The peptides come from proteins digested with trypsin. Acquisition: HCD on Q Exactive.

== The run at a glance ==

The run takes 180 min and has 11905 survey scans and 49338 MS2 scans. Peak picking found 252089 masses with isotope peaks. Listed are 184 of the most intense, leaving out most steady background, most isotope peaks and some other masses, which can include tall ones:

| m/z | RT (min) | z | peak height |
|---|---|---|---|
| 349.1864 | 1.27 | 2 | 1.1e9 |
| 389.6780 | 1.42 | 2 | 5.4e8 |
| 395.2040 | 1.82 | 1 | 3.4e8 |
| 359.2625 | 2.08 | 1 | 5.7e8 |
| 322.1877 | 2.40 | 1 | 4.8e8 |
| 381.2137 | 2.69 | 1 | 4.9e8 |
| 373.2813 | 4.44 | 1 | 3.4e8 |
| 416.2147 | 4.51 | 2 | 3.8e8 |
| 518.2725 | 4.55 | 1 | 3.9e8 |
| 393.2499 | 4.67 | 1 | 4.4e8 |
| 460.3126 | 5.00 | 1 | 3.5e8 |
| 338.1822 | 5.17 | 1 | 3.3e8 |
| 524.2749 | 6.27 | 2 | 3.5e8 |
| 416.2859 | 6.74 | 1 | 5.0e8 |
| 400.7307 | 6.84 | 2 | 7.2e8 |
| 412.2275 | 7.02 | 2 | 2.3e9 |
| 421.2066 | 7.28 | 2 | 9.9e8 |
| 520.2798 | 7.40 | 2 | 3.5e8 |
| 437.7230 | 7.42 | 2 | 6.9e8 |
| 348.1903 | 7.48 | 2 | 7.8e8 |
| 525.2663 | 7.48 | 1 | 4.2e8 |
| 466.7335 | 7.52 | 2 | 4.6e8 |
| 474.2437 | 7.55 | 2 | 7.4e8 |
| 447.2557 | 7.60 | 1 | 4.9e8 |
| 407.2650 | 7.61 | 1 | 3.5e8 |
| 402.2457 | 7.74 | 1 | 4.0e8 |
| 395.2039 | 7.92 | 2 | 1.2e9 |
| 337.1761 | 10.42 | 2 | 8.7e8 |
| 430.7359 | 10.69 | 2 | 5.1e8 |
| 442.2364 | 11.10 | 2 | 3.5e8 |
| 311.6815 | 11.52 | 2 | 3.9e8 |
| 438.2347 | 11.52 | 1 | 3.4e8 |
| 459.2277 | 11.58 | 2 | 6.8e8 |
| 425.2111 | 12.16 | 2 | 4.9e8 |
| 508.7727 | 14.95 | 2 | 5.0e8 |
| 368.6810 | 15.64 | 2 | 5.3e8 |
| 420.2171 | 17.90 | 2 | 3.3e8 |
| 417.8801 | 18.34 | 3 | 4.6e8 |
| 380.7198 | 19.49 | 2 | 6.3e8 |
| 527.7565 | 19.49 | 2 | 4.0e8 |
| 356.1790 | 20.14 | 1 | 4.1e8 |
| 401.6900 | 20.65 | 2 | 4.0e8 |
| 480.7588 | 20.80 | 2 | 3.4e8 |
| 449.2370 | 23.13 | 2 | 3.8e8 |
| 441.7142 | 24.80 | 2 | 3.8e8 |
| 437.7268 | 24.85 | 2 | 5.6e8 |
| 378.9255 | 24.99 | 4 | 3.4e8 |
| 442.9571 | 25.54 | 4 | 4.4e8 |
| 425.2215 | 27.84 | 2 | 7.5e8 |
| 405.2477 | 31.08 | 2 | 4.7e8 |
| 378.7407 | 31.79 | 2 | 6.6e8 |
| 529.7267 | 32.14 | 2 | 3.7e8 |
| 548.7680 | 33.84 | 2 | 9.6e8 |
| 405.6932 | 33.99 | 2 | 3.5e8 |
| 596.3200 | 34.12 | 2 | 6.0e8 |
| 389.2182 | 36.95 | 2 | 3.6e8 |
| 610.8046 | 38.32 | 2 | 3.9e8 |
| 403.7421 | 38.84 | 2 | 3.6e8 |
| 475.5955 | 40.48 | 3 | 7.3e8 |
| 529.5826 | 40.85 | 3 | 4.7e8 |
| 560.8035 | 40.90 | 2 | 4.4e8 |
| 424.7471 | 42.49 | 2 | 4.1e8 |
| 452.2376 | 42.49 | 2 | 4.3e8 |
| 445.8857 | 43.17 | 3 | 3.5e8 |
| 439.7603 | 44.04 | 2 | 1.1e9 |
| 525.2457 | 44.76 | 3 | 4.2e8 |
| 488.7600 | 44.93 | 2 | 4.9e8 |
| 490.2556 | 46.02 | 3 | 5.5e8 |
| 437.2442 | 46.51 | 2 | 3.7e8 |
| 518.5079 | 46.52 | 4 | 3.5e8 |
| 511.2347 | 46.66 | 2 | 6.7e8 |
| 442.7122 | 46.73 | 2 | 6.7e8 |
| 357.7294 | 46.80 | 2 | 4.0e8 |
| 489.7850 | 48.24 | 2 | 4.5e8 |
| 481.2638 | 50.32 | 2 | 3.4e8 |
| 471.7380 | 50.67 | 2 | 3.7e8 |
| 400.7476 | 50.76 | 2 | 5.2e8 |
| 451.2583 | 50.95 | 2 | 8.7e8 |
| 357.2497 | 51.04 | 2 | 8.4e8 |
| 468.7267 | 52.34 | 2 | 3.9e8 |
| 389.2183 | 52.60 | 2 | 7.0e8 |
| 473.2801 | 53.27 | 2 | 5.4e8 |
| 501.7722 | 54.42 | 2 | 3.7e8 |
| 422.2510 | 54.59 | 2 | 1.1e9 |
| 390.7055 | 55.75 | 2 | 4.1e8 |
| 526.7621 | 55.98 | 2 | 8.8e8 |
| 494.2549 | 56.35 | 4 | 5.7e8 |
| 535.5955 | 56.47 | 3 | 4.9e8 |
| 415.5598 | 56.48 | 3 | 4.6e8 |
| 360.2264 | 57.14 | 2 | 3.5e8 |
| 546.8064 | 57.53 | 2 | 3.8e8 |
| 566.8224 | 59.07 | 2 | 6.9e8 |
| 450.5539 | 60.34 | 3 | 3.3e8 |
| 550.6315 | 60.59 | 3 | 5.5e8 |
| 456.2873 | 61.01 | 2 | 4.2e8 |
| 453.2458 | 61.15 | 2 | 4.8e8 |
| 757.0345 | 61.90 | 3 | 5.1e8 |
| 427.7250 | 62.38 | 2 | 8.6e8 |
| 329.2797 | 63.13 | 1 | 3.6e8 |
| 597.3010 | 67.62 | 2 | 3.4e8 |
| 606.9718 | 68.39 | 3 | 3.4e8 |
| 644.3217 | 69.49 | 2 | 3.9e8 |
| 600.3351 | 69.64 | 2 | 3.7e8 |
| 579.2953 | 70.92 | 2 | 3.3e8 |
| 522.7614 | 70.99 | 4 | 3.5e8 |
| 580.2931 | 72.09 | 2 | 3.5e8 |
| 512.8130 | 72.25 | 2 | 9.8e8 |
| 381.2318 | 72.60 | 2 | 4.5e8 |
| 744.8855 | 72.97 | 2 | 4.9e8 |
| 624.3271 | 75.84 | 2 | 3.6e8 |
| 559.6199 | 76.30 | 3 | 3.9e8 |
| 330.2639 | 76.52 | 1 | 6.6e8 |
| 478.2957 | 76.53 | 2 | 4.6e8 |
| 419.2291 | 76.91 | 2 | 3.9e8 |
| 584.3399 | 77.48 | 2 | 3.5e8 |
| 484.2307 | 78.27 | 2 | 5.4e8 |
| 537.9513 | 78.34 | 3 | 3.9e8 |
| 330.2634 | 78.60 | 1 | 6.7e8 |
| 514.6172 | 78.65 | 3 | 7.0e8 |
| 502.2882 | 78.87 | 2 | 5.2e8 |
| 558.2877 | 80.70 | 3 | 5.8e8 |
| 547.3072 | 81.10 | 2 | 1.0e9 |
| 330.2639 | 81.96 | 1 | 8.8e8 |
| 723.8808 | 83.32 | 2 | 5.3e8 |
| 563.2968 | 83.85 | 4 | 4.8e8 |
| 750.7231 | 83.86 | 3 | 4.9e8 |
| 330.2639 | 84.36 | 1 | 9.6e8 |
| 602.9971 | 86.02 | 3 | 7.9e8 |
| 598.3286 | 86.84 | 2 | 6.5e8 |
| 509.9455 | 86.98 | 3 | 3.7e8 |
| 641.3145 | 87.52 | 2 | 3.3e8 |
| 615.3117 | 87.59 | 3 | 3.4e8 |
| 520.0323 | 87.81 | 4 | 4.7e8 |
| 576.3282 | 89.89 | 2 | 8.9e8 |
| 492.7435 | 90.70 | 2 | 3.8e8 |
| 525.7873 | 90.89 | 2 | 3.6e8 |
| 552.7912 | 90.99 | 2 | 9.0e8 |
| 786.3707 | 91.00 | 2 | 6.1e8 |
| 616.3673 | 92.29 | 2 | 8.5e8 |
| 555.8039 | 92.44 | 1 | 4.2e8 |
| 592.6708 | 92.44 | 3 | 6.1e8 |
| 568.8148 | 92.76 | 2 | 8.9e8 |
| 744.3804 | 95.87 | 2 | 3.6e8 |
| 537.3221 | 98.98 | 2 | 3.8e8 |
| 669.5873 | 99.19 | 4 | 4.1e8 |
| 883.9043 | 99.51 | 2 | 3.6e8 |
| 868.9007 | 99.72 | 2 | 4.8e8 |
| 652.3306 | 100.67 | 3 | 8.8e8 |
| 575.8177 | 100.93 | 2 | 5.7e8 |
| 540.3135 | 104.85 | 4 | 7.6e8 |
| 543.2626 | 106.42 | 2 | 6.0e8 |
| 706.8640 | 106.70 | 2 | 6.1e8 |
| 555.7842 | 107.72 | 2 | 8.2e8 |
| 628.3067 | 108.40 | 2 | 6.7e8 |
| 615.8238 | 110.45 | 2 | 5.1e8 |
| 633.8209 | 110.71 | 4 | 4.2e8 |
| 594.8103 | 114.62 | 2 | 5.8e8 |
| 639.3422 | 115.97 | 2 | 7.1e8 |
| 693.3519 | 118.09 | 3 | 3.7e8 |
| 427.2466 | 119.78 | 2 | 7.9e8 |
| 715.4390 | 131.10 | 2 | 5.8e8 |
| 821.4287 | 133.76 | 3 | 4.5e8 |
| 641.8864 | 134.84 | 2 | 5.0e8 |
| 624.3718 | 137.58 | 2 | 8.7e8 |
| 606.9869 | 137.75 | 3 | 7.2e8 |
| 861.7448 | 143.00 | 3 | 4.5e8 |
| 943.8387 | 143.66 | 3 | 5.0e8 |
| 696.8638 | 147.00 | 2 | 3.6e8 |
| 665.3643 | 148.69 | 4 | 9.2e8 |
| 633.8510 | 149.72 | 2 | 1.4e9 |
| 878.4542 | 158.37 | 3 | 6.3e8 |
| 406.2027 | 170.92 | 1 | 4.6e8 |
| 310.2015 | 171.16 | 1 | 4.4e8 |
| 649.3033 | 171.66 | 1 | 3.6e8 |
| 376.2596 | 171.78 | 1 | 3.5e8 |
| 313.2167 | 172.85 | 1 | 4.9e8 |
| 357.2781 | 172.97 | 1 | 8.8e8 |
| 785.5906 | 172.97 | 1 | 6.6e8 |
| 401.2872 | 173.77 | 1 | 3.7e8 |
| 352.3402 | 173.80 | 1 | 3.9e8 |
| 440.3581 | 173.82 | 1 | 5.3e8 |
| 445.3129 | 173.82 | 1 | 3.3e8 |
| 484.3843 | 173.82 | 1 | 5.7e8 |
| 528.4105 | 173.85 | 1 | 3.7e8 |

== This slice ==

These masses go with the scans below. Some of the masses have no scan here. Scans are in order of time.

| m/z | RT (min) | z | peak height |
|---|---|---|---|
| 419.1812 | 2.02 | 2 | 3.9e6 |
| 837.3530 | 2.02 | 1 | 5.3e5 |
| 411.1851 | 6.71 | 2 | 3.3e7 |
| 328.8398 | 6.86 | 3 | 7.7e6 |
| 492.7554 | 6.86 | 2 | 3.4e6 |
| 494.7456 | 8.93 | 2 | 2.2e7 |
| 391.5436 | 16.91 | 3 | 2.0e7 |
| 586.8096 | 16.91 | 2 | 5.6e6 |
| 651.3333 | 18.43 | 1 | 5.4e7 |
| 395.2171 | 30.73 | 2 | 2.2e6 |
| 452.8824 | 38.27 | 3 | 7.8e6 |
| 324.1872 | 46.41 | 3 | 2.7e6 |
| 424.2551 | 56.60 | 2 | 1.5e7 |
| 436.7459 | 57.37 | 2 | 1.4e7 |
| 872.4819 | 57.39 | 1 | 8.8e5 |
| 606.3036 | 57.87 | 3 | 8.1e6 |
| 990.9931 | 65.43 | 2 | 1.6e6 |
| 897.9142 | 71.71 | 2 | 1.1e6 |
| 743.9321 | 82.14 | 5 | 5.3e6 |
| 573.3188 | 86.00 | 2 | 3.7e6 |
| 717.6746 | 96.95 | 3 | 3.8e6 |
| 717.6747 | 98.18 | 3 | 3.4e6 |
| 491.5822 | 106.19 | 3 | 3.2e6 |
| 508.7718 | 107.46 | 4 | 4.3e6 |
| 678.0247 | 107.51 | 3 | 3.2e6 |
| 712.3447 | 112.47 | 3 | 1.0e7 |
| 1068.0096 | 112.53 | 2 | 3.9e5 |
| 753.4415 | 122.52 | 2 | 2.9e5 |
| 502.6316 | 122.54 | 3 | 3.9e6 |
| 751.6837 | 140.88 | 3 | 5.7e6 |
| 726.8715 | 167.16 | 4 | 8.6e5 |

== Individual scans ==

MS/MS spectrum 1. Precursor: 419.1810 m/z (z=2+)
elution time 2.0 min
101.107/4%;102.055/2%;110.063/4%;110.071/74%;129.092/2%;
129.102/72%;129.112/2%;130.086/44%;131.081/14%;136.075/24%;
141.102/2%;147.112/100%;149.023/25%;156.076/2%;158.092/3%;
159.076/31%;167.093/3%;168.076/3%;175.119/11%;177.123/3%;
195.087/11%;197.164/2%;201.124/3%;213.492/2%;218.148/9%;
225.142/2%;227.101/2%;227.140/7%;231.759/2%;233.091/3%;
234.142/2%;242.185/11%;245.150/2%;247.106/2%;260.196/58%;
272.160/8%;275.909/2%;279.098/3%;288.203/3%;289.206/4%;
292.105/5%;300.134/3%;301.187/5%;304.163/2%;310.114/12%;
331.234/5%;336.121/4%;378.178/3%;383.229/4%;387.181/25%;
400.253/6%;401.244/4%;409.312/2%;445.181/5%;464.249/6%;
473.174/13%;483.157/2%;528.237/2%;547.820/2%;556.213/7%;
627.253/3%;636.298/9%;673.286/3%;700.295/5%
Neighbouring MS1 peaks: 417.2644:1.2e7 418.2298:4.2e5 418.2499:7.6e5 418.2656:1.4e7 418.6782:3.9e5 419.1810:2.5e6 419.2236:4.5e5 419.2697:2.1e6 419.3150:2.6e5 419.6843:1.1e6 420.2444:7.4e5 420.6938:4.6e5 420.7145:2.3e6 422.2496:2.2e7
Interpreted peaks: 147.11 y1 | 218.15 y2 | 700.30 y6 | 195.09 b2 | 310.11 b3 | 473.17 b4 | 129.10 y1-H2O | 130.09 y1-NH3 | 201.12 y2-NH3 | 301.19 y3-CH4SO | 464.25 y4-CH4SO | 636.30 y6-CH4SO | 292.11 b3-H2O | 556.21 b5-CH4SO | 627.25 b6-CH4SO | 167.09 a2 | 445.18 a4 | 387.18 prec-CH4SO^2 | 279.10 DY internal | 101.11 K immonium | 110.07 H immonium | 136.08 Y immonium
Match: HGDYM[+15.9949]AK
Reliability: 0.98

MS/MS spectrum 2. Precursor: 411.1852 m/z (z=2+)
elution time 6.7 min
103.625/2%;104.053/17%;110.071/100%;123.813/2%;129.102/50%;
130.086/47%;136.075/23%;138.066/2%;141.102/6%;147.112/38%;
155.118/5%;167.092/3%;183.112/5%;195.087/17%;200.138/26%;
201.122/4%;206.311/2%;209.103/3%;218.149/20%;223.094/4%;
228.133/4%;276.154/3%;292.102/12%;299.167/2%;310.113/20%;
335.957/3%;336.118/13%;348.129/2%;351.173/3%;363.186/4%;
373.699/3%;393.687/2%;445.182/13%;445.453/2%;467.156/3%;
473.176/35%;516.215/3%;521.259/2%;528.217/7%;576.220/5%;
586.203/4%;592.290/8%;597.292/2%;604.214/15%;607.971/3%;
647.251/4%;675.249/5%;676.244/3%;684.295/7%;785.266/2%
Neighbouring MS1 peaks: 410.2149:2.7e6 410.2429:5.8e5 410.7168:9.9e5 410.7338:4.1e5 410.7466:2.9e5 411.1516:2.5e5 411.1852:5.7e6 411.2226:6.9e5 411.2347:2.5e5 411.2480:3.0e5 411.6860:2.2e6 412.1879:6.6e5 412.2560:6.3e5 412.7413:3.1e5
Relative to scan 1, the neutral mass is about 15.99 Da lighter. Shared peaks include that scan's b2, b3, b4, y1 and y2. Moved by the same mass: that scan's y6 to 684.30.
Interpreted peaks: 147.11 y1 | 218.15 y2 | 684.30 y6 | 195.09 b2 | 310.11 b3 | 473.18 b4 | 604.21 b5 | 675.25 b6 | 129.10 y1-H2O | 130.09 y1-NH3 | 200.14 y2-H2O | 201.12 y2-NH3 | 292.10 b3-H2O | 586.20 b5-H2O | 167.09 a2 | 445.18 a4 | 576.22 a5 | 336.12 GDY internal | 467.16 GDYM internal | 104.05 M immonium | 110.07 H immonium | 136.08 Y immonium
Match: HGDYMAK
Reliability: 0.99

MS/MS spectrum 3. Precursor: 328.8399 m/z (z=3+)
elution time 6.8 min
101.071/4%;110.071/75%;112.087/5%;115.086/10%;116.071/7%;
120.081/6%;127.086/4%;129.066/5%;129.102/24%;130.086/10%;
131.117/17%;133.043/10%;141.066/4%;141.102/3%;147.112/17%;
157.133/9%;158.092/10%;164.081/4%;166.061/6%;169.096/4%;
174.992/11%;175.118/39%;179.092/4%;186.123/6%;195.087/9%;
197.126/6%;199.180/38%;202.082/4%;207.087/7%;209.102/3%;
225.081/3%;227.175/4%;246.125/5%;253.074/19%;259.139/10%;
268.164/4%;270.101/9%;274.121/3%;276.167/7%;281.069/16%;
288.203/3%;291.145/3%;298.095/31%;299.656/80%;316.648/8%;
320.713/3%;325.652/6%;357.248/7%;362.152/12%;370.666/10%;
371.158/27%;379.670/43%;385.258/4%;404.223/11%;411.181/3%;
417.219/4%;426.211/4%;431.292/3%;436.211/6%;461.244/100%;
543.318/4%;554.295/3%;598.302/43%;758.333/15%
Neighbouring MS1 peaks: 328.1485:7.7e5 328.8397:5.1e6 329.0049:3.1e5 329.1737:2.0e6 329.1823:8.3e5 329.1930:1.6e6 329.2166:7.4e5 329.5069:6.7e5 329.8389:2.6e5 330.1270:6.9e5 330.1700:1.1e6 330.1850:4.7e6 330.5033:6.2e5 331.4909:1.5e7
Interpreted peaks: 175.12 y1 | 276.17 y2 | 404.22 y3 | 461.24 y4 | 598.30 y5 | 299.66 y5^2 | 758.33 y6 | 379.67 y6^2 | 436.21 y7^2 | 227.18 b2 | 291.15 b5^2 | 158.09 y1-NH3 | 259.14 y2-NH3 | 370.67 y6-H2O^2 | 371.16 y6-NH3^2 | 199.18 a2 | 195.09 HG internal | 246.13 IC[+57.0215]-CO internal | 270.10 C[+57.0215]H-CO internal | 274.12 IC[+57.0215] internal | 298.10 C[+57.0215]H internal | 411.18 IC[+57.0215]H internal | 101.07 Q immonium | 110.07 H immonium | 112.09 R-NH3 immonium | 133.04 C(cam) immonium
Match: LIC[+57.0215]HGQTR
Reliability: 0.99

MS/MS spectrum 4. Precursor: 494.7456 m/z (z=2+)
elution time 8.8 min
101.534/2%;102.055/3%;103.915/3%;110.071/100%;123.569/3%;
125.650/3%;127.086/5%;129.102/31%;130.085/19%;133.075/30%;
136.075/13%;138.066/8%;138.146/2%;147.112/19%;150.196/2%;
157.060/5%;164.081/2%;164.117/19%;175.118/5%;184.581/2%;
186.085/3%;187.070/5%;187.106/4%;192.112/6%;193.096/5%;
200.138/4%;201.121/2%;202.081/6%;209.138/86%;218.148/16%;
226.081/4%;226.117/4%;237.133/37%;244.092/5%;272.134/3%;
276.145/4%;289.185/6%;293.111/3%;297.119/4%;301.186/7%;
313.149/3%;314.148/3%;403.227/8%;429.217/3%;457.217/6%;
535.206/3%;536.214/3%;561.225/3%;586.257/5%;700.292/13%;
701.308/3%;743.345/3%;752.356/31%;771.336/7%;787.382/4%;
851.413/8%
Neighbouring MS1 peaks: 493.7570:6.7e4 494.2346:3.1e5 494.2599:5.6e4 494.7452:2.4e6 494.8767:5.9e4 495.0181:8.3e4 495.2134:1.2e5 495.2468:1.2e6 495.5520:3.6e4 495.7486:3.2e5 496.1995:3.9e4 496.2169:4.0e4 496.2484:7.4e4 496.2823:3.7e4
Interpreted peaks: 147.11 y1 | 218.15 y2 | 289.19 y3 | 403.23 y4 | 752.36 y7 | 851.41 y8 | 237.13 b2 | 457.22 b4 | 586.26 b5 | 771.34 b7 | 129.10 y1-H2O | 130.09 y1-NH3 | 200.14 y2-H2O | 201.12 y2-NH3 | 276.15 b3-H2O | 209.14 a2 | 743.35 a7 | 186.09 NA internal | 226.08 EN-H2O internal | 244.09 EN internal | 293.11 YE internal | 102.06 E immonium | 110.07 H immonium | 136.08 Y immonium
Match: HVGYENAAK
Reliability: 0.99

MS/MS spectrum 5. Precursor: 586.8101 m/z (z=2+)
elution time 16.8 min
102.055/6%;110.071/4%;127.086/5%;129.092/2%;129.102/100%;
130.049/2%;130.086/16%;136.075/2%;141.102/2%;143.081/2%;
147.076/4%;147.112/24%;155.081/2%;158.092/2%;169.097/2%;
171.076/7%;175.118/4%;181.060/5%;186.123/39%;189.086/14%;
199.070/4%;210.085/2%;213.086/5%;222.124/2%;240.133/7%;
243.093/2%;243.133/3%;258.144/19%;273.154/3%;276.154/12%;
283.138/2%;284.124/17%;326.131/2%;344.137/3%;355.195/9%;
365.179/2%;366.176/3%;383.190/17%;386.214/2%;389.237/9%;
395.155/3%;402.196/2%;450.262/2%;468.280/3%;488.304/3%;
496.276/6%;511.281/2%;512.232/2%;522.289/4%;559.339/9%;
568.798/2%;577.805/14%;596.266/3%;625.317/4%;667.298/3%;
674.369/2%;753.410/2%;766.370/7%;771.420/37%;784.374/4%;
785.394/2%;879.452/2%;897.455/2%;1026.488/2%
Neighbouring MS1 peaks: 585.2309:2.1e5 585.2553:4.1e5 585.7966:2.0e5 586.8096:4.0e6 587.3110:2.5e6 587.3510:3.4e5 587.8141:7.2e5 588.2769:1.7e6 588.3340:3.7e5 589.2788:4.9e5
Interpreted peaks: 147.11 y1 | 276.15 y2 | 389.24 y3 | 488.30 y4 | 559.34 y5 | 674.37 y6 | 771.42 y7 | 386.21 y7^2 | 450.26 y8^2 | 522.29 y10^2 | 402.20 b4 | 784.37 b8 | 897.46 b9 | 129.10 y1-H2O | 130.09 y1-NH3 | 258.14 y2-H2O | 753.41 y7-H2O | 199.07 b2-H2O | 596.27 b6-H2O | 667.30 b7-H2O | 766.37 b8-H2O | 879.45 b9-H2O | 102.06 a1 | 189.09 a2 | 577.81 prec-H2O^2 | 186.12 GK internal | 213.09 PD internal | 243.13 IE internal | 273.15 SGK internal | 284.12 PDA internal | 383.19 PDAV internal | 496.28 PDAVI internal | 625.32 PDAVIE internal
Match: ESGKPDAVIEK
Reliability: 0.99

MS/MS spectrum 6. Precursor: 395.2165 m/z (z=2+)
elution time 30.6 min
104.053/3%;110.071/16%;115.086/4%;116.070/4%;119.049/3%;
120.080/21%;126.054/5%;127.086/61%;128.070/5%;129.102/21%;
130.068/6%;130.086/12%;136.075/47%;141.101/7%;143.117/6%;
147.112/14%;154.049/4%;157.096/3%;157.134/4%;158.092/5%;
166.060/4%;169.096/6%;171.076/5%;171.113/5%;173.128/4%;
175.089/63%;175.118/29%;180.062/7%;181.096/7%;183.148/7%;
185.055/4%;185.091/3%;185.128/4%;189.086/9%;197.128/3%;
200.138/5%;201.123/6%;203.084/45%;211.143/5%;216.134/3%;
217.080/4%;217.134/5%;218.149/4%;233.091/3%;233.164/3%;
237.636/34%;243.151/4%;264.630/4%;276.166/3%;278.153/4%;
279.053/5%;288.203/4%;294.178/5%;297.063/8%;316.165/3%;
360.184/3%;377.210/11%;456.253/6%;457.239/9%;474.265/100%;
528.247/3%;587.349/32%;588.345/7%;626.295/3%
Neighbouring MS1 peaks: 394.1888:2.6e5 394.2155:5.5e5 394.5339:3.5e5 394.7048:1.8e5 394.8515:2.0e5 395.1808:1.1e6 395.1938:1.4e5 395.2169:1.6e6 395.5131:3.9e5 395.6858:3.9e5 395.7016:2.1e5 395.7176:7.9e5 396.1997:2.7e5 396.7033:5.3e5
Interpreted peaks: 175.12 y1 | 276.17 y2 | 377.21 y3 | 474.27 y4 | 237.64 y4^2 | 587.35 y5 | 294.18 y5^2 | 203.08 b2 | 316.17 b3 | 158.09 y1-NH3 | 360.18 y3-NH3 | 456.25 y4-H2O | 457.24 y4-NH3 | 175.09 a2 | 183.15 LP-CO internal | 211.14 LP internal | 104.05 M immonium
Match: AMLPTTR
Reliability: 0.95

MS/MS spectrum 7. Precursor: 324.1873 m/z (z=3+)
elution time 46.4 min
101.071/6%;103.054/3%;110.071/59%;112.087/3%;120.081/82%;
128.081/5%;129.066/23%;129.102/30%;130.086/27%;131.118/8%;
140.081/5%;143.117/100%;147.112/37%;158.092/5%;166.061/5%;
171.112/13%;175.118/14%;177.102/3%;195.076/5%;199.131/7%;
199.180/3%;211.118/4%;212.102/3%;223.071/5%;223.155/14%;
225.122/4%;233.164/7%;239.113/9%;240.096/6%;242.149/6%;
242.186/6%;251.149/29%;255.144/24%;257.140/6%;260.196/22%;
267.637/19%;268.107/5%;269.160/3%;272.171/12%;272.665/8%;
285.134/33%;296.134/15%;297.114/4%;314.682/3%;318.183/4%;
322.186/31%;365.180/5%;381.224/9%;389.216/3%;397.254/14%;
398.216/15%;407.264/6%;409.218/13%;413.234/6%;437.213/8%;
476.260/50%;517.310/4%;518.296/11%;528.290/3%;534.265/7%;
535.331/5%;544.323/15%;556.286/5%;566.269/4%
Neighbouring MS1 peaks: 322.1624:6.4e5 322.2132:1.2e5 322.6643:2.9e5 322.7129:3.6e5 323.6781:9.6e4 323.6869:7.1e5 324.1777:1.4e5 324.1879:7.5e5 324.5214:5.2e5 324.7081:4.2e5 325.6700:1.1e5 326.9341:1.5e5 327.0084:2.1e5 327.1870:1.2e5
Interpreted peaks: 147.11 y1 | 260.20 y2 | 397.25 y3 | 199.13 y3^2 | 544.32 y4 | 272.67 y4^2 | 129.10 y1-H2O | 130.09 y1-NH3 | 242.19 y2-H2O | 413.23 y7-NH3^2 | 239.11 b2-H2O | 240.10 b2-NH3 | 296.13 b3-H2O | 409.22 b4-H2O | 556.29 b5-H2O | 101.07 a1 | 318.18 prec-H2O^3 | 398.22 LFH internal | 110.07 H immonium | 120.08 F immonium
Match: QQGLFHLK
Reliability: 0.99

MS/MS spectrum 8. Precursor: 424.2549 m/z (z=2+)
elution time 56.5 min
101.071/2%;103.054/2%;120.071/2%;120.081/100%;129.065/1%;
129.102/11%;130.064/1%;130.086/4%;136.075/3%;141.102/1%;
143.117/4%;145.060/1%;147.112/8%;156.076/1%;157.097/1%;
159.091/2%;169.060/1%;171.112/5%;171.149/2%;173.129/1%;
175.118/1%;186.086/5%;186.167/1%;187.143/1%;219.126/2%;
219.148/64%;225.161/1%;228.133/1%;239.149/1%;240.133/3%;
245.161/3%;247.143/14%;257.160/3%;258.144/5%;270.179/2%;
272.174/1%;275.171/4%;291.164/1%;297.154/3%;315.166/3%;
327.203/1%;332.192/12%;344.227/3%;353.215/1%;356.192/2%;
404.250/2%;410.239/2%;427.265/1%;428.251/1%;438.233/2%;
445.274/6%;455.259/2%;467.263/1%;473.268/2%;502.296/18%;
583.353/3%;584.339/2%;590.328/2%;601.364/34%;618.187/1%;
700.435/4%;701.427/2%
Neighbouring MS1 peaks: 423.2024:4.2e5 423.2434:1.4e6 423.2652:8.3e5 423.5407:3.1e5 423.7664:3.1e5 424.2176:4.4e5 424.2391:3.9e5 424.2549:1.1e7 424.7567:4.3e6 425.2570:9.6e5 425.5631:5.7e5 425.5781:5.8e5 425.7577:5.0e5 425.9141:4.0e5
Interpreted peaks: 147.11 y1 | 275.17 y2 | 332.19 y3 | 445.27 y4 | 502.30 y5 | 601.36 y6 | 700.44 y7 | 247.14 b2 | 129.10 y1-H2O | 130.09 y1-NH3 | 257.16 y2-H2O | 258.14 y2-NH3 | 315.17 y3-NH3 | 427.27 y4-H2O | 428.25 y4-NH3 | 584.34 y6-NH3 | 219.15 a2 | 143.12 GL-CO internal | 157.10 VG internal | 171.11 GL internal | 186.09 GQ internal | 228.13 GLG internal | 270.18 VGL internal | 327.20 VGLG internal | 356.19 GLGQ internal | 101.07 Q immonium | 120.08 F immonium
Match: FVVGLGQK
Reliability: 0.99

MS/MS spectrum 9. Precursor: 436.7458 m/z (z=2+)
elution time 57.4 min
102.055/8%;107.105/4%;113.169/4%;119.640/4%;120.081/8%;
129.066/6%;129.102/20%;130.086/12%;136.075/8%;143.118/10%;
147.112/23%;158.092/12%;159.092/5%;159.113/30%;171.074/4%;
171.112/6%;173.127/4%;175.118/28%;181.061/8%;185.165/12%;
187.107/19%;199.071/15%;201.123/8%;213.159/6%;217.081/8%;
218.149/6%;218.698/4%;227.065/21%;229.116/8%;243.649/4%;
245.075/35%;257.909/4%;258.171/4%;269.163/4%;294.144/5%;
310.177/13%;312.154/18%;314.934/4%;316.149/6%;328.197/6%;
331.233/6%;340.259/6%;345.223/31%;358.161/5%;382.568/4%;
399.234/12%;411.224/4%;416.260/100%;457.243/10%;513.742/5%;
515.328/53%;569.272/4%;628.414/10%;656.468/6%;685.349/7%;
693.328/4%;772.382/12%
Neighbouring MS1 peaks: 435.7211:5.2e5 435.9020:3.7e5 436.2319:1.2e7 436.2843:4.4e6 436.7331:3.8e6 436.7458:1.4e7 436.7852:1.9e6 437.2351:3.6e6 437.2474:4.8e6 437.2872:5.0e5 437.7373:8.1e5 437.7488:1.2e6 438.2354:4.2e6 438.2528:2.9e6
Interpreted peaks: 175.12 y1 | 345.22 y3 | 416.26 y4 | 515.33 y5 | 258.17 y5^2 | 628.41 y6 | 245.08 b2 | 358.16 b3 | 158.09 y1-NH3 | 328.20 y3-NH3 | 399.23 y4-NH3 | 227.07 b2-H2O | 102.06 a1 | 217.08 a2 | 129.07 AG internal | 143.12 VA-CO internal | 171.11 VA internal | 185.17 IV-CO internal | 201.12 DI-CO internal | 213.16 IV internal | 229.12 DI internal
Match: EDIVAGLR
Reliability: 0.98

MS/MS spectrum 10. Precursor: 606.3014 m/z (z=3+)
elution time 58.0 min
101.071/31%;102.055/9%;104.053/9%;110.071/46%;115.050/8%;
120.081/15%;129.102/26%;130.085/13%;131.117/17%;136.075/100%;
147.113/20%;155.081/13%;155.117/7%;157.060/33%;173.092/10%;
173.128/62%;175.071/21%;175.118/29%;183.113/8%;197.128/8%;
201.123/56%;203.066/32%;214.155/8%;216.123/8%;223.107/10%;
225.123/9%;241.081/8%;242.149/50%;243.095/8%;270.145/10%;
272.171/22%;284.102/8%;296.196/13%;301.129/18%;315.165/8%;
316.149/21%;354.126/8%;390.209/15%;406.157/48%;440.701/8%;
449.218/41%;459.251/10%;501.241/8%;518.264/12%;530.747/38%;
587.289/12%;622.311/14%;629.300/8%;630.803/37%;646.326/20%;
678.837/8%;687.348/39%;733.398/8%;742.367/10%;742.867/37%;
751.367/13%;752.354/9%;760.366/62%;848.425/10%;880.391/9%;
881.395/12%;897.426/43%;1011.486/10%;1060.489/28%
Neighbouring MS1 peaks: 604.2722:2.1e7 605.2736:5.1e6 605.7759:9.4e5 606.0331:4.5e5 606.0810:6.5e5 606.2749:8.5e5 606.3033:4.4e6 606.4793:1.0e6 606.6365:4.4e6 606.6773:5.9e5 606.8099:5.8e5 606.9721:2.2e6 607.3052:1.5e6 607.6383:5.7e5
Interpreted peaks: 175.12 y1 | 390.21 y3 | 518.26 y4 | 646.33 y5 | 760.37 y6 | 897.43 y7 | 449.22 y7^2 | 1060.49 y8 | 530.75 y8^2 | 587.29 y9^2 | 630.80 y10^2 | 687.35 y11^2 | 203.07 b2 | 316.15 b3 | 501.24 y4-NH3 | 629.30 y5-NH3 | 880.39 y7-NH3 | 440.70 y7-NH3^2 | 678.84 y11-NH3^2 | 742.87 y12-NH3^2 | 175.07 a2 | 173.13 LS-CO internal | 183.11 LS-H2O internal | 201.12 LS internal | 214.16 LQ-CO internal | 242.15 LQ internal | 301.13 YH internal | 101.07 Q immonium | 110.07 H immonium | 136.08 Y immonium
Match: SDLQLSIYHNQQSQR
Reliability: 0.99

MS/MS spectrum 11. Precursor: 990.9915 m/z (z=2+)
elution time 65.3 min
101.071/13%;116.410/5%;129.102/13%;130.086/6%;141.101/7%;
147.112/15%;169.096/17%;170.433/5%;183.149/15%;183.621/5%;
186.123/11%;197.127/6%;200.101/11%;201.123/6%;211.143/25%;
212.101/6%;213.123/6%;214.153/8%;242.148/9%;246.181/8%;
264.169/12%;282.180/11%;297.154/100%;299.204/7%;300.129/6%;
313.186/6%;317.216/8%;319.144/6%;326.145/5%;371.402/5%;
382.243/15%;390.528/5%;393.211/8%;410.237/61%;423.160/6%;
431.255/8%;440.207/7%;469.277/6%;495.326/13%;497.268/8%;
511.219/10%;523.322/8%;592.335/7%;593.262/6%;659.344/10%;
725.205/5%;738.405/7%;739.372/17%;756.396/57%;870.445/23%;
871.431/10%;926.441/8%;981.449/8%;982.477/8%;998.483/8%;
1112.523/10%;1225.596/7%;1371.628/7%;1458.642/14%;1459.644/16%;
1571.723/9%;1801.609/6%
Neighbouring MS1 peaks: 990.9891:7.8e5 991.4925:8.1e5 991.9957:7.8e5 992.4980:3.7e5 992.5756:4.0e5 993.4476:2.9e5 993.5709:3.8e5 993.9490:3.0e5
Interpreted peaks: 147.11 y1 | 246.18 y2 | 317.22 y3 | 431.26 y4 | 659.34 y6 | 756.40 y7 | 870.45 y8 | 998.48 y9 | 1112.52 y10 | 1371.63 y13 | 211.14 b2 | 282.18 b3 | 410.24 b4 | 523.32 b5 | 738.41 b8 | 1225.60 b12 | 129.10 y1-H2O | 130.09 y1-NH3 | 299.20 y3-H2O | 739.37 y7-NH3 | 264.17 b3-H2O | 393.21 b4-NH3 | 592.34 b6-H2O | 183.15 a2 | 382.24 a4 | 495.33 a5 | 982.48 prec-NH3^2 | 141.10 PA-CO internal | 169.10 PA internal | 200.10 AQ internal | 201.12 LS internal | 212.10 NP internal | 214.15 QL-CO internal | 242.15 QL internal | 297.15 PAQ internal | 300.13 NNA internal | 313.19 AQL internal | 326.15 NPN internal | 497.27 PAQLS internal | 101.07 Q immonium
Match: IPAQLSGAMNQNPNNNAVK
Reliability: 0.99

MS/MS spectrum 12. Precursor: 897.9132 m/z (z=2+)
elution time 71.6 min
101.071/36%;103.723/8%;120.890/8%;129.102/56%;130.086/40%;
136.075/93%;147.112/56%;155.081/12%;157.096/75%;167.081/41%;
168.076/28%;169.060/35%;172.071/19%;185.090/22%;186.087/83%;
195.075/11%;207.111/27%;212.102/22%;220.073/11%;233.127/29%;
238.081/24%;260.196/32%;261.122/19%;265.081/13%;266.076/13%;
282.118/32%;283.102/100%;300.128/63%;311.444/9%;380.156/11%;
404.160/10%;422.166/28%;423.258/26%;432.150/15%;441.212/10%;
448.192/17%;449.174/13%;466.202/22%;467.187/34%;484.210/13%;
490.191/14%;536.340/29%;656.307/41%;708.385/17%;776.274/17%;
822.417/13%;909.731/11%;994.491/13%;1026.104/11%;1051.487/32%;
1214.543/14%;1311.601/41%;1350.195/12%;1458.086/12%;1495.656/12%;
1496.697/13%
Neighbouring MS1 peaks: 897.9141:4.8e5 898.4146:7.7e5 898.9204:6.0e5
Interpreted peaks: 147.11 y1 | 260.20 y2 | 423.26 y3 | 536.34 y4 | 708.39 y6 | 822.42 y7 | 994.49 y9 | 1051.49 y10 | 1214.54 y11 | 1311.60 y12 | 656.31 y12^2 | 186.09 b2 | 300.13 b3 | 484.21 b5 | 129.10 y1-H2O | 130.09 y1-NH3 | 168.08 b2-H2O | 169.06 b2-NH3 | 282.12 b3-H2O | 283.10 b3-NH3 | 380.16 b4-NH3 | 466.20 b5-H2O | 467.19 b5-NH3 | 101.07 a1 | 157.10 PS-CO internal | 167.08 PS-H2O internal | 172.07 GN internal | 185.09 PS internal | 212.10 NP internal | 233.13 PY-CO internal | 261.12 PY internal | 490.19 PYGGD internal | 136.08 Y immonium
Match: QGNPSPYGGDNGDLYLK
Reliability: 0.99

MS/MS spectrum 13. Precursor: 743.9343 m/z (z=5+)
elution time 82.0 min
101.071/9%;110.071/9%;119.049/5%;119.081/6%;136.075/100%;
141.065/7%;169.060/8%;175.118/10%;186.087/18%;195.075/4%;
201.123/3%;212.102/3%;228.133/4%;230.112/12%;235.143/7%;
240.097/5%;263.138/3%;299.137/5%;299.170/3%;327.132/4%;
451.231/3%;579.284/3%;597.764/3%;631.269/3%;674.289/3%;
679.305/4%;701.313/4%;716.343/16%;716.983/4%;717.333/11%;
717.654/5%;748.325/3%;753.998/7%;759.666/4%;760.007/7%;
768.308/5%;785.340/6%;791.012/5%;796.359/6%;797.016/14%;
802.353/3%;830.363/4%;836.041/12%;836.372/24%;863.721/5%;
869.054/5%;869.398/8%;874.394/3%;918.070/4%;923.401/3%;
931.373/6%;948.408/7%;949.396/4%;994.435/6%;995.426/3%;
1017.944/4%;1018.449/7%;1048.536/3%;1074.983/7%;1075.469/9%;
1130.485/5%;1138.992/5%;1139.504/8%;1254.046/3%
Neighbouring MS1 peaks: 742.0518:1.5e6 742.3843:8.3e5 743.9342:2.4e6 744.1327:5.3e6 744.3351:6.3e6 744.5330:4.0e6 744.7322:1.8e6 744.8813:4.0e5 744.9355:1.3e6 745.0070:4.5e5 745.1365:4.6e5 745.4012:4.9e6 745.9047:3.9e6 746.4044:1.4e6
Interpreted peaks: 175.12 y1 | 451.23 y3 | 579.28 y4 | 716.34 y5 | 994.44 y7 | 674.29 y10^2 | 796.36 y12^2 | 874.39 y13^2 | 1017.94 y16^2 | 1074.98 y17^2 | 716.98 y17^3 | 1138.99 y18^2 | 759.67 y18^3 | 802.35 y19^3 | 836.04 y20^3 | 869.05 y21^3 | 923.40 y22^3 | 186.09 b2 | 299.17 b3 | 785.34 b7 | 948.41 b8 | 1130.49 y18-NH3^2 | 169.06 b2-NH3 | 768.31 b7-NH3 | 931.37 b8-NH3 | 201.12 VT internal | 212.10 TQ-H2O internal | 228.13 NL internal | 230.11 TQ internal | 235.14 YV-CO internal | 263.14 YV internal | 299.14 YY-CO internal | 327.13 YY internal | 101.07 Q immonium | 110.07 H immonium | 136.08 Y immonium | 760.01 y18^3+i | 836.37 y20^3+i | 1018.45 y16^2+i
Match: ANLNDEQYYVTQQNGTERPFSHEYDHQFER
Reliability: 0.99

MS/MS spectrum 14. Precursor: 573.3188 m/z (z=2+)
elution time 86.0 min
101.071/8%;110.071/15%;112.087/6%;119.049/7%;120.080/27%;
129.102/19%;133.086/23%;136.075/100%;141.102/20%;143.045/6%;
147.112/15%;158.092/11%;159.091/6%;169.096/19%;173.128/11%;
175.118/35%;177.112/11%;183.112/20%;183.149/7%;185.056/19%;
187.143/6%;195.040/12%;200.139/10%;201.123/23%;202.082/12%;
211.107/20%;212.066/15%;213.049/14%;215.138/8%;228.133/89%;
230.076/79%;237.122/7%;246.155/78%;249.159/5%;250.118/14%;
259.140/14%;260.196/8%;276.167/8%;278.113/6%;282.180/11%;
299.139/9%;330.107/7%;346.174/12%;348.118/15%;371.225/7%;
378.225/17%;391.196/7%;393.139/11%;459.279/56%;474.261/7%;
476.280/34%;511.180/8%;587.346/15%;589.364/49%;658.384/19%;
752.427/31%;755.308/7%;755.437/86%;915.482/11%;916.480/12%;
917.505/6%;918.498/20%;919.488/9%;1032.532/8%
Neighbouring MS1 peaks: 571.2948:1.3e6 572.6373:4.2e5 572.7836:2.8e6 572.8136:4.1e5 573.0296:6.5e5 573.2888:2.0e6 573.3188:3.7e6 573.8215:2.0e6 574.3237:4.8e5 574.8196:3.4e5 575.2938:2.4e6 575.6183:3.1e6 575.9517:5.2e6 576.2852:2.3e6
Interpreted peaks: 175.12 y1 | 246.16 y2 | 474.26 y4 | 587.35 y5 | 658.38 y6 | 755.44 y7 | 378.23 y7^2 | 918.50 y8 | 1032.53 y9 | 228.13 b2 | 391.20 b3 | 158.09 y1-NH3 | 211.11 b2-NH3 | 200.14 a2 | 141.10 PA-CO internal | 169.10 PA internal | 250.12 NY-CO internal | 278.11 NY internal | 282.18 PAL internal | 112.09 R-NH3 immonium | 136.08 Y immonium
Match: INYPALIDAR
Reliability: 0.99

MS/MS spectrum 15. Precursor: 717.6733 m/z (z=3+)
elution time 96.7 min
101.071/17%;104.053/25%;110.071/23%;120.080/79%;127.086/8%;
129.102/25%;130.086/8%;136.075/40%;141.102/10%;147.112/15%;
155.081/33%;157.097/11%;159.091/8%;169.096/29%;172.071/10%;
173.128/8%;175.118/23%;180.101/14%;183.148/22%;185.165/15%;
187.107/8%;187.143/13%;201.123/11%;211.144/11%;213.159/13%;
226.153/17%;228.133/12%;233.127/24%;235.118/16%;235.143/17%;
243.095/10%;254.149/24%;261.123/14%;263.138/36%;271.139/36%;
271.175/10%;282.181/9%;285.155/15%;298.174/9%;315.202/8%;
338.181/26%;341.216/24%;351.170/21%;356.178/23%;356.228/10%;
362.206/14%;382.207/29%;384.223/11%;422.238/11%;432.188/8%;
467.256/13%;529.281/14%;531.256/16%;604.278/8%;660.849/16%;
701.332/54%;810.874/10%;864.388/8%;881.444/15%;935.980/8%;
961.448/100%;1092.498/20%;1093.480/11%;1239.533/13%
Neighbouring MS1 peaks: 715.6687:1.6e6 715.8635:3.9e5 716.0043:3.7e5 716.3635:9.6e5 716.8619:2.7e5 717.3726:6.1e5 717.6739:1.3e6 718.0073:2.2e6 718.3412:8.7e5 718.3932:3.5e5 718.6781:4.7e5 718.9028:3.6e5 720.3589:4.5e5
Interpreted peaks: 175.12 y1 | 338.18 y2 | 604.28 y4 | 701.33 y5 | 351.17 y5^2 | 864.39 y6 | 961.45 y7 | 1092.50 y8 | 810.87 y13^2 | 157.10 b2 | 271.14 b3 | 384.22 b4 | 531.26 b5 | 467.26 b5-CH4SO | 129.10 a2 | 356.23 a4 | 127.09 PG-CO internal | 155.08 PG internal | 172.07 GN internal | 228.13 NL internal | 235.12 PH internal | 254.15 PGV internal | 261.12 LM[+15.9949] internal | 285.16 GNL internal | 382.21 PGVQ internal | 432.19 GNLM[+15.9949] internal | 101.07 Q immonium | 104.05 M immonium | 110.07 H immonium | 120.08 F immonium | 136.08 Y immonium
Match: VGNLM[+15.9949]PGVQFMPYPHEYR
Reliability: 0.99

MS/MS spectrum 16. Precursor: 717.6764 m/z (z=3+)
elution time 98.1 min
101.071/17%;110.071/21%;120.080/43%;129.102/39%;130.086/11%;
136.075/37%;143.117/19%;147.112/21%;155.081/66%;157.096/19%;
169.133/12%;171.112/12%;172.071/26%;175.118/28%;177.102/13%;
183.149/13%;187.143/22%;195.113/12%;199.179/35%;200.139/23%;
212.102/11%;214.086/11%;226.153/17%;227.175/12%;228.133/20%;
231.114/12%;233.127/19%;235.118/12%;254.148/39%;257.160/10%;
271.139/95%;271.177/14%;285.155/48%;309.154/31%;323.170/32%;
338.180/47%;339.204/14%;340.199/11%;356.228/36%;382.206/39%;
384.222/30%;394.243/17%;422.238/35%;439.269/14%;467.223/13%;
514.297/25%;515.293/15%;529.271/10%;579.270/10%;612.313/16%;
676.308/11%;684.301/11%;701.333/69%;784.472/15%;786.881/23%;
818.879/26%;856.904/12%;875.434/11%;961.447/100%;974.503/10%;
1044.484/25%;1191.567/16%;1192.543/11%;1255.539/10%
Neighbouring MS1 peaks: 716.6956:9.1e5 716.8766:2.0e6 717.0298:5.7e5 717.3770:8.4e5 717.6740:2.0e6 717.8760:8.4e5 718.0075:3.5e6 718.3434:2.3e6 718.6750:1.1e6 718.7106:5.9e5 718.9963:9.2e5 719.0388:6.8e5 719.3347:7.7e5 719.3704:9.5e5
The same precursor as scan 15. A modification may sit on another residue here, which would move the fragments between the two sites. The peaks in common include scan 15's b2, b3, b4, y1, y2, y5 and y7.
Interpreted peaks: 175.12 y1 | 338.18 y2 | 467.22 y3 | 701.33 y5 | 961.45 y7 | 818.88 y13^2 | 157.10 b2 | 271.14 b3 | 384.22 b4 | 612.31 b6 | 684.30 y5-NH3 | 1044.48 y8-CH4SO | 786.88 y13-CH4SO^2 | 129.10 a2 | 356.23 a4 | 254.15 PGV internal | 285.16 GNL internal | 382.21 PGVQ internal | 529.27 PGVQF internal | 676.31 PGVQFM[+15.9949] internal | 101.07 Q immonium | 110.07 H immonium | 120.08 F immonium | 136.08 Y immonium
Match: VGNLMPGVQFM[+15.9949]PYPHEYR
Reliability: 0.99

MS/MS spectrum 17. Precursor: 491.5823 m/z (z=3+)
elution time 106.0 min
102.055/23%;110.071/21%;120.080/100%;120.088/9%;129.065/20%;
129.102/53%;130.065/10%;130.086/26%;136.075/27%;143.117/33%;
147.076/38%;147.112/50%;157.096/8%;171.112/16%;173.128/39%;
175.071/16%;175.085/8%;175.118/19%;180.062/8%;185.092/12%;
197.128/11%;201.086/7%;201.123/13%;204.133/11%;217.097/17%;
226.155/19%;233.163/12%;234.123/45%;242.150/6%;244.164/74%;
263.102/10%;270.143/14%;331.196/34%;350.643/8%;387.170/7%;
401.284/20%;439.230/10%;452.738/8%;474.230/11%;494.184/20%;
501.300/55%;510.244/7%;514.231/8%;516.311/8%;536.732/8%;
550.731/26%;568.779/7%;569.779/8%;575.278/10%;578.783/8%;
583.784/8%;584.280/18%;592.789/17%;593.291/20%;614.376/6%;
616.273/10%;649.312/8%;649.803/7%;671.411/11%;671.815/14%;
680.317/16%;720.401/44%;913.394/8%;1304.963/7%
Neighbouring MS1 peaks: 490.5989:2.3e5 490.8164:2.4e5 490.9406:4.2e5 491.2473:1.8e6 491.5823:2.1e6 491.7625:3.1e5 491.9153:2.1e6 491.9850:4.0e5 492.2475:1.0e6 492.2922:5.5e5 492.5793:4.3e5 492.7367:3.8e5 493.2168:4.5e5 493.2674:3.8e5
Interpreted peaks: no ion series assigned
Match: no confident match

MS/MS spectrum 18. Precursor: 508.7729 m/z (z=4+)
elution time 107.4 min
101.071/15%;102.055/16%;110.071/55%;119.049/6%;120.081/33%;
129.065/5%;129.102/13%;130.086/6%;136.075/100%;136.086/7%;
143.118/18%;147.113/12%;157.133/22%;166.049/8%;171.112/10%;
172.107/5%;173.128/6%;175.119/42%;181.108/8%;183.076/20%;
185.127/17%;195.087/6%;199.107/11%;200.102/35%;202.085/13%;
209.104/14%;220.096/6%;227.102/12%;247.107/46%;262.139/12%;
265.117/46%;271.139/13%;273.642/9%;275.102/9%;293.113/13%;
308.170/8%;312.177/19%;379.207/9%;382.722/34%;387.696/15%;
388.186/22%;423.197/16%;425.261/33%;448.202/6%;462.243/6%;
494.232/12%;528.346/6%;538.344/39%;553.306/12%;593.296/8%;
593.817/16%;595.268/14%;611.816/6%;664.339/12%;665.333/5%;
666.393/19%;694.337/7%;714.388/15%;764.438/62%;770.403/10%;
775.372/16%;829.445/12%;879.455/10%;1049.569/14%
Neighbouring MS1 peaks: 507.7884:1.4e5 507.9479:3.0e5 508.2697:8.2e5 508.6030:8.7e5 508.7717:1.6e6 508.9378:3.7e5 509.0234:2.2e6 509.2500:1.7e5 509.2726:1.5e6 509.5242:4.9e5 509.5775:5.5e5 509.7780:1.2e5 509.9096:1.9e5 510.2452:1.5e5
Interpreted peaks: 175.12 y1 | 312.18 y2 | 425.26 y3 | 538.34 y4 | 764.44 y6 | 382.72 y6^2 | 1049.57 y9 | 593.82 y10^2 | 714.39 y13^2 | 293.11 b2 | 275.10 b2-H2O | 388.19 b3-H2O | 102.06 a1 | 265.12 a2 | 143.12 AV-CO internal | 157.13 LA-CO internal | 171.11 AV internal | 172.11 AQ-CO internal | 181.11 AH-CO internal | 185.13 LA internal | 195.09 HG internal | 199.11 PE-CO internal | 200.10 AQ internal | 209.10 AH internal | 227.10 PE internal | 271.14 AQA internal | 308.17 VAH internal | 379.21 AVAH internal | 423.20 HGID internal | 101.07 Q immonium | 110.07 H immonium | 136.08 Y immonium
Match: EYLAQAVAHGIDPELLHR
Reliability: 0.99
Likely interfering peptide: DRPLALYVFGEDK [z=3] - 147.11 y1 | 262.14 y2 | 448.20 y4 | 553.31 b5 | 595.27 y5 | 666.39 b6 | 694.34 y6

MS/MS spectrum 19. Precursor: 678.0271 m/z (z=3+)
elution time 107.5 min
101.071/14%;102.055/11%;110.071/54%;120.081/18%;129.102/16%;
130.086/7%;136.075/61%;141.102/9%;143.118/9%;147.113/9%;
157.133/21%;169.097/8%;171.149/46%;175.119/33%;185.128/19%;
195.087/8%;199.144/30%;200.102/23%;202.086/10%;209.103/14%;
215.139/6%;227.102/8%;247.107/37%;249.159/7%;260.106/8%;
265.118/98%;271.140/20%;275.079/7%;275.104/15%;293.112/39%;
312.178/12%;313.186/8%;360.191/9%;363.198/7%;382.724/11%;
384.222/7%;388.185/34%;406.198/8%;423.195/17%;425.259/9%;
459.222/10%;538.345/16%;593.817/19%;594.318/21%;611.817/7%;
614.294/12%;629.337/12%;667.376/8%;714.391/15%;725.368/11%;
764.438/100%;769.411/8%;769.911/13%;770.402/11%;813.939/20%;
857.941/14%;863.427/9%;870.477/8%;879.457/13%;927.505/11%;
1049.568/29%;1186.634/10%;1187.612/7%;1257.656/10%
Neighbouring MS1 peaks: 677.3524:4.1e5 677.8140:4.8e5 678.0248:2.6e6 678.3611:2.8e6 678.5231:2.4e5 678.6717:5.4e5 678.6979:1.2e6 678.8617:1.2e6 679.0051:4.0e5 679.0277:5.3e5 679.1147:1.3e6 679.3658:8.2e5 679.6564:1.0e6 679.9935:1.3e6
The same neutral mass as scan 18, at another charge and at about the same time. The peaks in common include that scan's y2, y3, y4, y6, y6^2, y9, y10^2 and y13^2.
Interpreted peaks: 175.12 y1 | 312.18 y2 | 425.26 y3 | 538.35 y4 | 667.38 y5 | 764.44 y6 | 382.72 y6^2 | 879.46 y7 | 1049.57 y9 | 1186.63 y10 | 593.82 y10^2 | 1257.66 y11 | 629.34 y11^2 | 714.39 y13^2 | 813.94 y15^2 | 870.48 y16^2 | 293.11 b2 | 406.20 b3 | 769.41 y14-H2O^2 | 769.91 y14-NH3^2 | 275.10 b2-H2O | 388.19 b3-H2O | 459.22 b4-H2O | 102.06 a1 | 265.12 a2 | 157.13 LA-CO internal | 185.13 LA internal | 195.09 HG internal | 200.10 AQ internal | 209.10 AH internal | 227.10 PE internal | 271.14 AQA internal | 313.19 LAQ internal | 384.22 LAQA internal | 423.20 HGID internal | 101.07 Q immonium | 110.07 H immonium | 136.08 Y immonium | 594.32 y10^2+i
Match: EYLAQAVAHGIDPELLHR
Reliability: 0.99

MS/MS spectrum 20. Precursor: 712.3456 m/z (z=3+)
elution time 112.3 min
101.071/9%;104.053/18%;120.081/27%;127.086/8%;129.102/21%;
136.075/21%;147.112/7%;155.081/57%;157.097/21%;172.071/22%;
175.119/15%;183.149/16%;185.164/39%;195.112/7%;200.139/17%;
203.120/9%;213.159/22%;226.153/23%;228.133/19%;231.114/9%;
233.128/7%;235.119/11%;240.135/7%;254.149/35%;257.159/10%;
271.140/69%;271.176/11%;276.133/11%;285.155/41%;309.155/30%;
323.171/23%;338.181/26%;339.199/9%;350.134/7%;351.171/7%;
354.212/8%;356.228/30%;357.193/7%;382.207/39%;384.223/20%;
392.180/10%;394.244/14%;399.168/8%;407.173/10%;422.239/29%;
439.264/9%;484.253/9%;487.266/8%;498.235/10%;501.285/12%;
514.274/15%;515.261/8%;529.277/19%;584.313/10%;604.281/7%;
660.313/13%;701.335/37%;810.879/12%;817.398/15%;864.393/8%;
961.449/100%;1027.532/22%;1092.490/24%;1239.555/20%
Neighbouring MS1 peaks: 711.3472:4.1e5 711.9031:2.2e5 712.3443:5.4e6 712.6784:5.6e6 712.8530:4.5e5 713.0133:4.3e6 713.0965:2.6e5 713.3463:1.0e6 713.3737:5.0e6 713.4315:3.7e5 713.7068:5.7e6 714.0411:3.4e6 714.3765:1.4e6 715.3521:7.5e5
Compared with scan 15, this peptide measures about 15.98 Da lighter. Recurring here: that scan's y2, y4, y5, y5^2, y6, y7, y8 and y13^2. Moved by the same mass: scan 15's b5 to 515.26.
Interpreted peaks: 175.12 y1 | 338.18 y2 | 604.28 y4 | 701.34 y5 | 351.17 y5^2 | 864.39 y6 | 961.45 y7 | 1092.49 y8 | 1239.56 y9 | 810.88 y13^2 | 660.31 y16^3 | 157.10 b2 | 271.14 b3 | 384.22 b4 | 515.26 b5 | 498.24 b5-NH3 | 129.10 a2 | 356.23 a4 | 487.27 a5 | 254.15 PGV internal | 285.16 GNL internal | 382.21 PGVQ internal | 407.17 QFM internal | 529.28 PGVQF internal | 101.07 Q immonium | 104.05 M immonium | 120.08 F immonium | 136.08 Y immonium
Match: VGNLMPGVQFMPYPHEYR
Reliability: 0.99

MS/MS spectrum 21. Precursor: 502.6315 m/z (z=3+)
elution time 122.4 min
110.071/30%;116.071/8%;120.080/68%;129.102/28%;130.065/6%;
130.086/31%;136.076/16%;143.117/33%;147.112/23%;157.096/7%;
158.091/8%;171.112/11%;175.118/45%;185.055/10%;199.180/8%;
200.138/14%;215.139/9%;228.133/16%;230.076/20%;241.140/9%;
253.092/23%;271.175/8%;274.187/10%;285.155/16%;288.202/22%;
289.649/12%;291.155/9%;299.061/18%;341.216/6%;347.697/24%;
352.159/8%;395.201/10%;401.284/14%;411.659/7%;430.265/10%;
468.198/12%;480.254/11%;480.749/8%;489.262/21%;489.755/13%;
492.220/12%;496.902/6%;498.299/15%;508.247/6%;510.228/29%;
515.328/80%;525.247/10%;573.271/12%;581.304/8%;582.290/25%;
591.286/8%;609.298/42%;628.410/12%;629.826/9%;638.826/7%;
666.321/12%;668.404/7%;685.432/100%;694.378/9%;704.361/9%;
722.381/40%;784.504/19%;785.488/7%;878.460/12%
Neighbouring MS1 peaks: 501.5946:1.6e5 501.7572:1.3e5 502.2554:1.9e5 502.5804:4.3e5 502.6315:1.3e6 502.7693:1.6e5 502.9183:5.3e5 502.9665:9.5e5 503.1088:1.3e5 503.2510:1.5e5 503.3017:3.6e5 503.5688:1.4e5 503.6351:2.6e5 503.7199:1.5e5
Interpreted peaks: 175.12 y1 | 288.20 y2 | 401.28 y3 | 515.33 y4 | 628.41 y5 | 685.43 y6 | 784.50 y7 | 395.20 b4 | 510.23 b5 | 609.30 b6 | 722.38 b7 | 878.46 b9 | 158.09 y1-NH3 | 271.18 y2-NH3 | 498.30 y4-NH3 | 668.40 y6-NH3 | 492.22 b5-H2O | 591.29 b6-H2O | 704.36 b7-H2O | 581.30 a6 | 129.10 GV-CO internal | 143.12 GI-CO internal | 157.10 GV internal | 171.11 GI internal | 200.14 IN-CO internal | 228.13 IN internal | 253.09 HD internal | 285.16 GIN internal | 341.22 INL internal | 352.16 VHD internal | 110.07 H immonium
Match: TGVHDVLVGINLLR
Reliability: 0.99

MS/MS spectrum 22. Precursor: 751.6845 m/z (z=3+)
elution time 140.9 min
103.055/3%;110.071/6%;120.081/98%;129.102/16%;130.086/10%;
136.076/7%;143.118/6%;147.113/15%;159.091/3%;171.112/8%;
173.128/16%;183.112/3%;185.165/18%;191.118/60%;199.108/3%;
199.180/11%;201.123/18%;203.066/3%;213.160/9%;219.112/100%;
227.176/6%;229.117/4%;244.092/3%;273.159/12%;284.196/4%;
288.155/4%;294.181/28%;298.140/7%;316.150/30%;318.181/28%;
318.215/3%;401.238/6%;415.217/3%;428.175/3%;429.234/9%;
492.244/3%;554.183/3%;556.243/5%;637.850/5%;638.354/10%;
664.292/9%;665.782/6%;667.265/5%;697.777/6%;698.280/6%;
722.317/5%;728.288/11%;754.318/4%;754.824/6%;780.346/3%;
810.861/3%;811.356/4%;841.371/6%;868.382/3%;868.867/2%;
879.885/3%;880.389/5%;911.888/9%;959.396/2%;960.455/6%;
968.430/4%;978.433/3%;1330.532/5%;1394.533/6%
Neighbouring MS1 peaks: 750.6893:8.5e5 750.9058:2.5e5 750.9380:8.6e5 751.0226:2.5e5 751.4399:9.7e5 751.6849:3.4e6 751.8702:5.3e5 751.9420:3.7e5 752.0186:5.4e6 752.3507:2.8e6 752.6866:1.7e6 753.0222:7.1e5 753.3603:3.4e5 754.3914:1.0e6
Interpreted peaks: 147.11 y1 | 294.18 y2 | 556.24 y4 | 728.29 y6 | 841.37 y7 | 978.43 y8 | 1394.53 y12 | 697.78 y12^2 | 754.32 y13^2 | 810.86 y14^2 | 868.38 y15^2 | 911.89 y16^2 | 968.43 y17^2 | 219.11 b2 | 318.18 b3 | 129.10 y1-H2O | 130.09 y1-NH3 | 492.24 y4-CH4SO | 664.29 y6-CH4SO | 665.78 y12-CH4SO^2 | 722.32 y13-CH4SO^2 | 879.89 y16-CH4SO^2 | 191.12 a2 | 143.12 AV-CO internal | 171.11 AV internal | 173.13 LS-CO internal | 183.11 LS-H2O internal | 185.17 VL-CO internal | 199.18 IL-CO internal | 201.12 LS internal | 203.07 SD internal | 213.16 VL internal | 227.18 IL internal | 229.12 DI internal | 284.20 AVL internal | 298.14 LSD-H2O internal | 316.15 LSD internal | 415.22 VLSD internal | 429.23 LSDI internal | 110.07 H immonium | 120.08 F immonium | 698.28 y12^2+i | 754.82 y13^2+i | 811.36 y14^2+i | 880.39 y16-CH4SO^2+i
Match: FAVLSDILGDEDHLGDM[+15.9949]DFK
Reliability: 0.99

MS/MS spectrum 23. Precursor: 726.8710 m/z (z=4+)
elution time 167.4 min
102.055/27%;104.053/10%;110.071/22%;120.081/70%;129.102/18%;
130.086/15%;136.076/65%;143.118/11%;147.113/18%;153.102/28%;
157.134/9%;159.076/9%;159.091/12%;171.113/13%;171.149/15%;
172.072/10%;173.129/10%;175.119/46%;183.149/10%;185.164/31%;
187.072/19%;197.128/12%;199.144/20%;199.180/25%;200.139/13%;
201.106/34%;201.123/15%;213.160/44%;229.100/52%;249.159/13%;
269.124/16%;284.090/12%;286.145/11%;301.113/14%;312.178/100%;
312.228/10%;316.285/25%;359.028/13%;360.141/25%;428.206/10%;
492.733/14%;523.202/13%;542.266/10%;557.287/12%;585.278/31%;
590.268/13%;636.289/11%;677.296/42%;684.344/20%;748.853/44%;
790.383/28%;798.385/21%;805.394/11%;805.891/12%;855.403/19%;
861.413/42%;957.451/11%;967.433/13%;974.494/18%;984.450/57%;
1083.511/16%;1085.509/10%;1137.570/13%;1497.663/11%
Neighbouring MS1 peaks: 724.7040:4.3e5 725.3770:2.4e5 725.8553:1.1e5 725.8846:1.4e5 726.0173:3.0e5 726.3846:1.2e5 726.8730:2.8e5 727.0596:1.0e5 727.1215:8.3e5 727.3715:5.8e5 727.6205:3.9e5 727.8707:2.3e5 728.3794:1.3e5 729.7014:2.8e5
Interpreted peaks: 175.12 y1 | 312.18 y2 | 590.27 y4 | 677.30 y5 | 790.38 y6 | 861.41 y7 | 974.49 y8 | 1137.57 y9 | 748.85 y12^2 | 805.39 y13^2 | 286.15 b2 | 585.28 b5 | 684.34 b6 | 798.39 b7 | 855.40 b8 | 428.21 b8^2 | 984.45 b9 | 492.73 b9^2 | 1083.51 b10 | 542.27 b10^2 | 269.12 b2-NH3 | 967.43 b9-NH3 | 957.45 b17-NH3^2 | 102.06 a1 | 557.29 a5 | 143.12 AV-CO internal | 159.08 GE-CO internal | 171.11 AV internal | 171.15 VV-CO internal | 172.07 NG internal | 173.13 LS-CO internal | 185.16 VI-CO internal | 187.07 GE internal | 199.14 VV internal | 201.11 PM-CO internal | 201.12 LS internal | 213.16 VI internal | 229.10 PM internal | 301.11 NGE internal | 312.23 VVI internal | 360.14 PMM internal | 523.20 PMMY internal | 636.29 PMMYL internal | 104.05 M immonium | 110.07 H immonium | 136.08 Y immonium | 805.89 y13^2+i
Match: ERPMAVNGEVVILPMMYLALSYDHR
Reliability: 0.99

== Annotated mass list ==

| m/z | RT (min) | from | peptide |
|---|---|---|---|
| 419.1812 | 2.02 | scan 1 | HGDYM[+15.9949]AK |
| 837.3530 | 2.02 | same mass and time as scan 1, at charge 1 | HGDYM[+15.9949]AK |
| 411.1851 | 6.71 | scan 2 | HGDYMAK |
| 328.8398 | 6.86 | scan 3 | LIC[+57.0215]HGQTR |
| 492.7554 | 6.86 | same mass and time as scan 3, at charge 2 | LIC[+57.0215]HGQTR |
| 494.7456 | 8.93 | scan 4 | HVGYENAAK |
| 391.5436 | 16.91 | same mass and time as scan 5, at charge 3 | ESGKPDAVIEK |
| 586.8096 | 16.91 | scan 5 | ESGKPDAVIEK |
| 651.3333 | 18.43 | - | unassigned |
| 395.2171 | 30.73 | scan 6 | AMLPTTR |
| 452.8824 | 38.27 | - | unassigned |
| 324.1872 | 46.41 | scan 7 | QQGLFHLK |
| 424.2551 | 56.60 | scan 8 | FVVGLGQK |
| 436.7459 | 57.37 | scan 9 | EDIVAGLR |
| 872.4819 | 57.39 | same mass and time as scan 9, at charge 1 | EDIVAGLR |
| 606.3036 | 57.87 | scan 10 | SDLQLSIYHNQQSQR |
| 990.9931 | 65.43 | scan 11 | IPAQLSGAMNQNPNNNAVK |
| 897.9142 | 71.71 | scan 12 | QGNPSPYGGDNGDLYLK |
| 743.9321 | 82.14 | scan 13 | ANLNDEQYYVTQQNGTERPFSHEYDHQFER |
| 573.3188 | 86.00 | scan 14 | INYPALIDAR |
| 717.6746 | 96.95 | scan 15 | VGNLM[+15.9949]PGVQFMPYPHEYR |
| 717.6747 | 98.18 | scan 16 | VGNLMPGVQFM[+15.9949]PYPHEYR |
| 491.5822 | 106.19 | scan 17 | unassigned |
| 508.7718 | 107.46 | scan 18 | EYLAQAVAHGIDPELLHR |
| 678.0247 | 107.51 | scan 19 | EYLAQAVAHGIDPELLHR |
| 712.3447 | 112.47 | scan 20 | VGNLMPGVQFMPYPHEYR |
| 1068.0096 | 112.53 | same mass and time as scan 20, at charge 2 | VGNLMPGVQFMPYPHEYR |
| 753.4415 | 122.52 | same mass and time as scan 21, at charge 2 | TGVHDVLVGINLLR |
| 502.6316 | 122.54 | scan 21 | TGVHDVLVGINLLR |
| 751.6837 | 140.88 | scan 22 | FAVLSDILGDEDHLGDM[+15.9949]DFK |
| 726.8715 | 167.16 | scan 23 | ERPMAVNGEVVILPMMYLALSYDHR |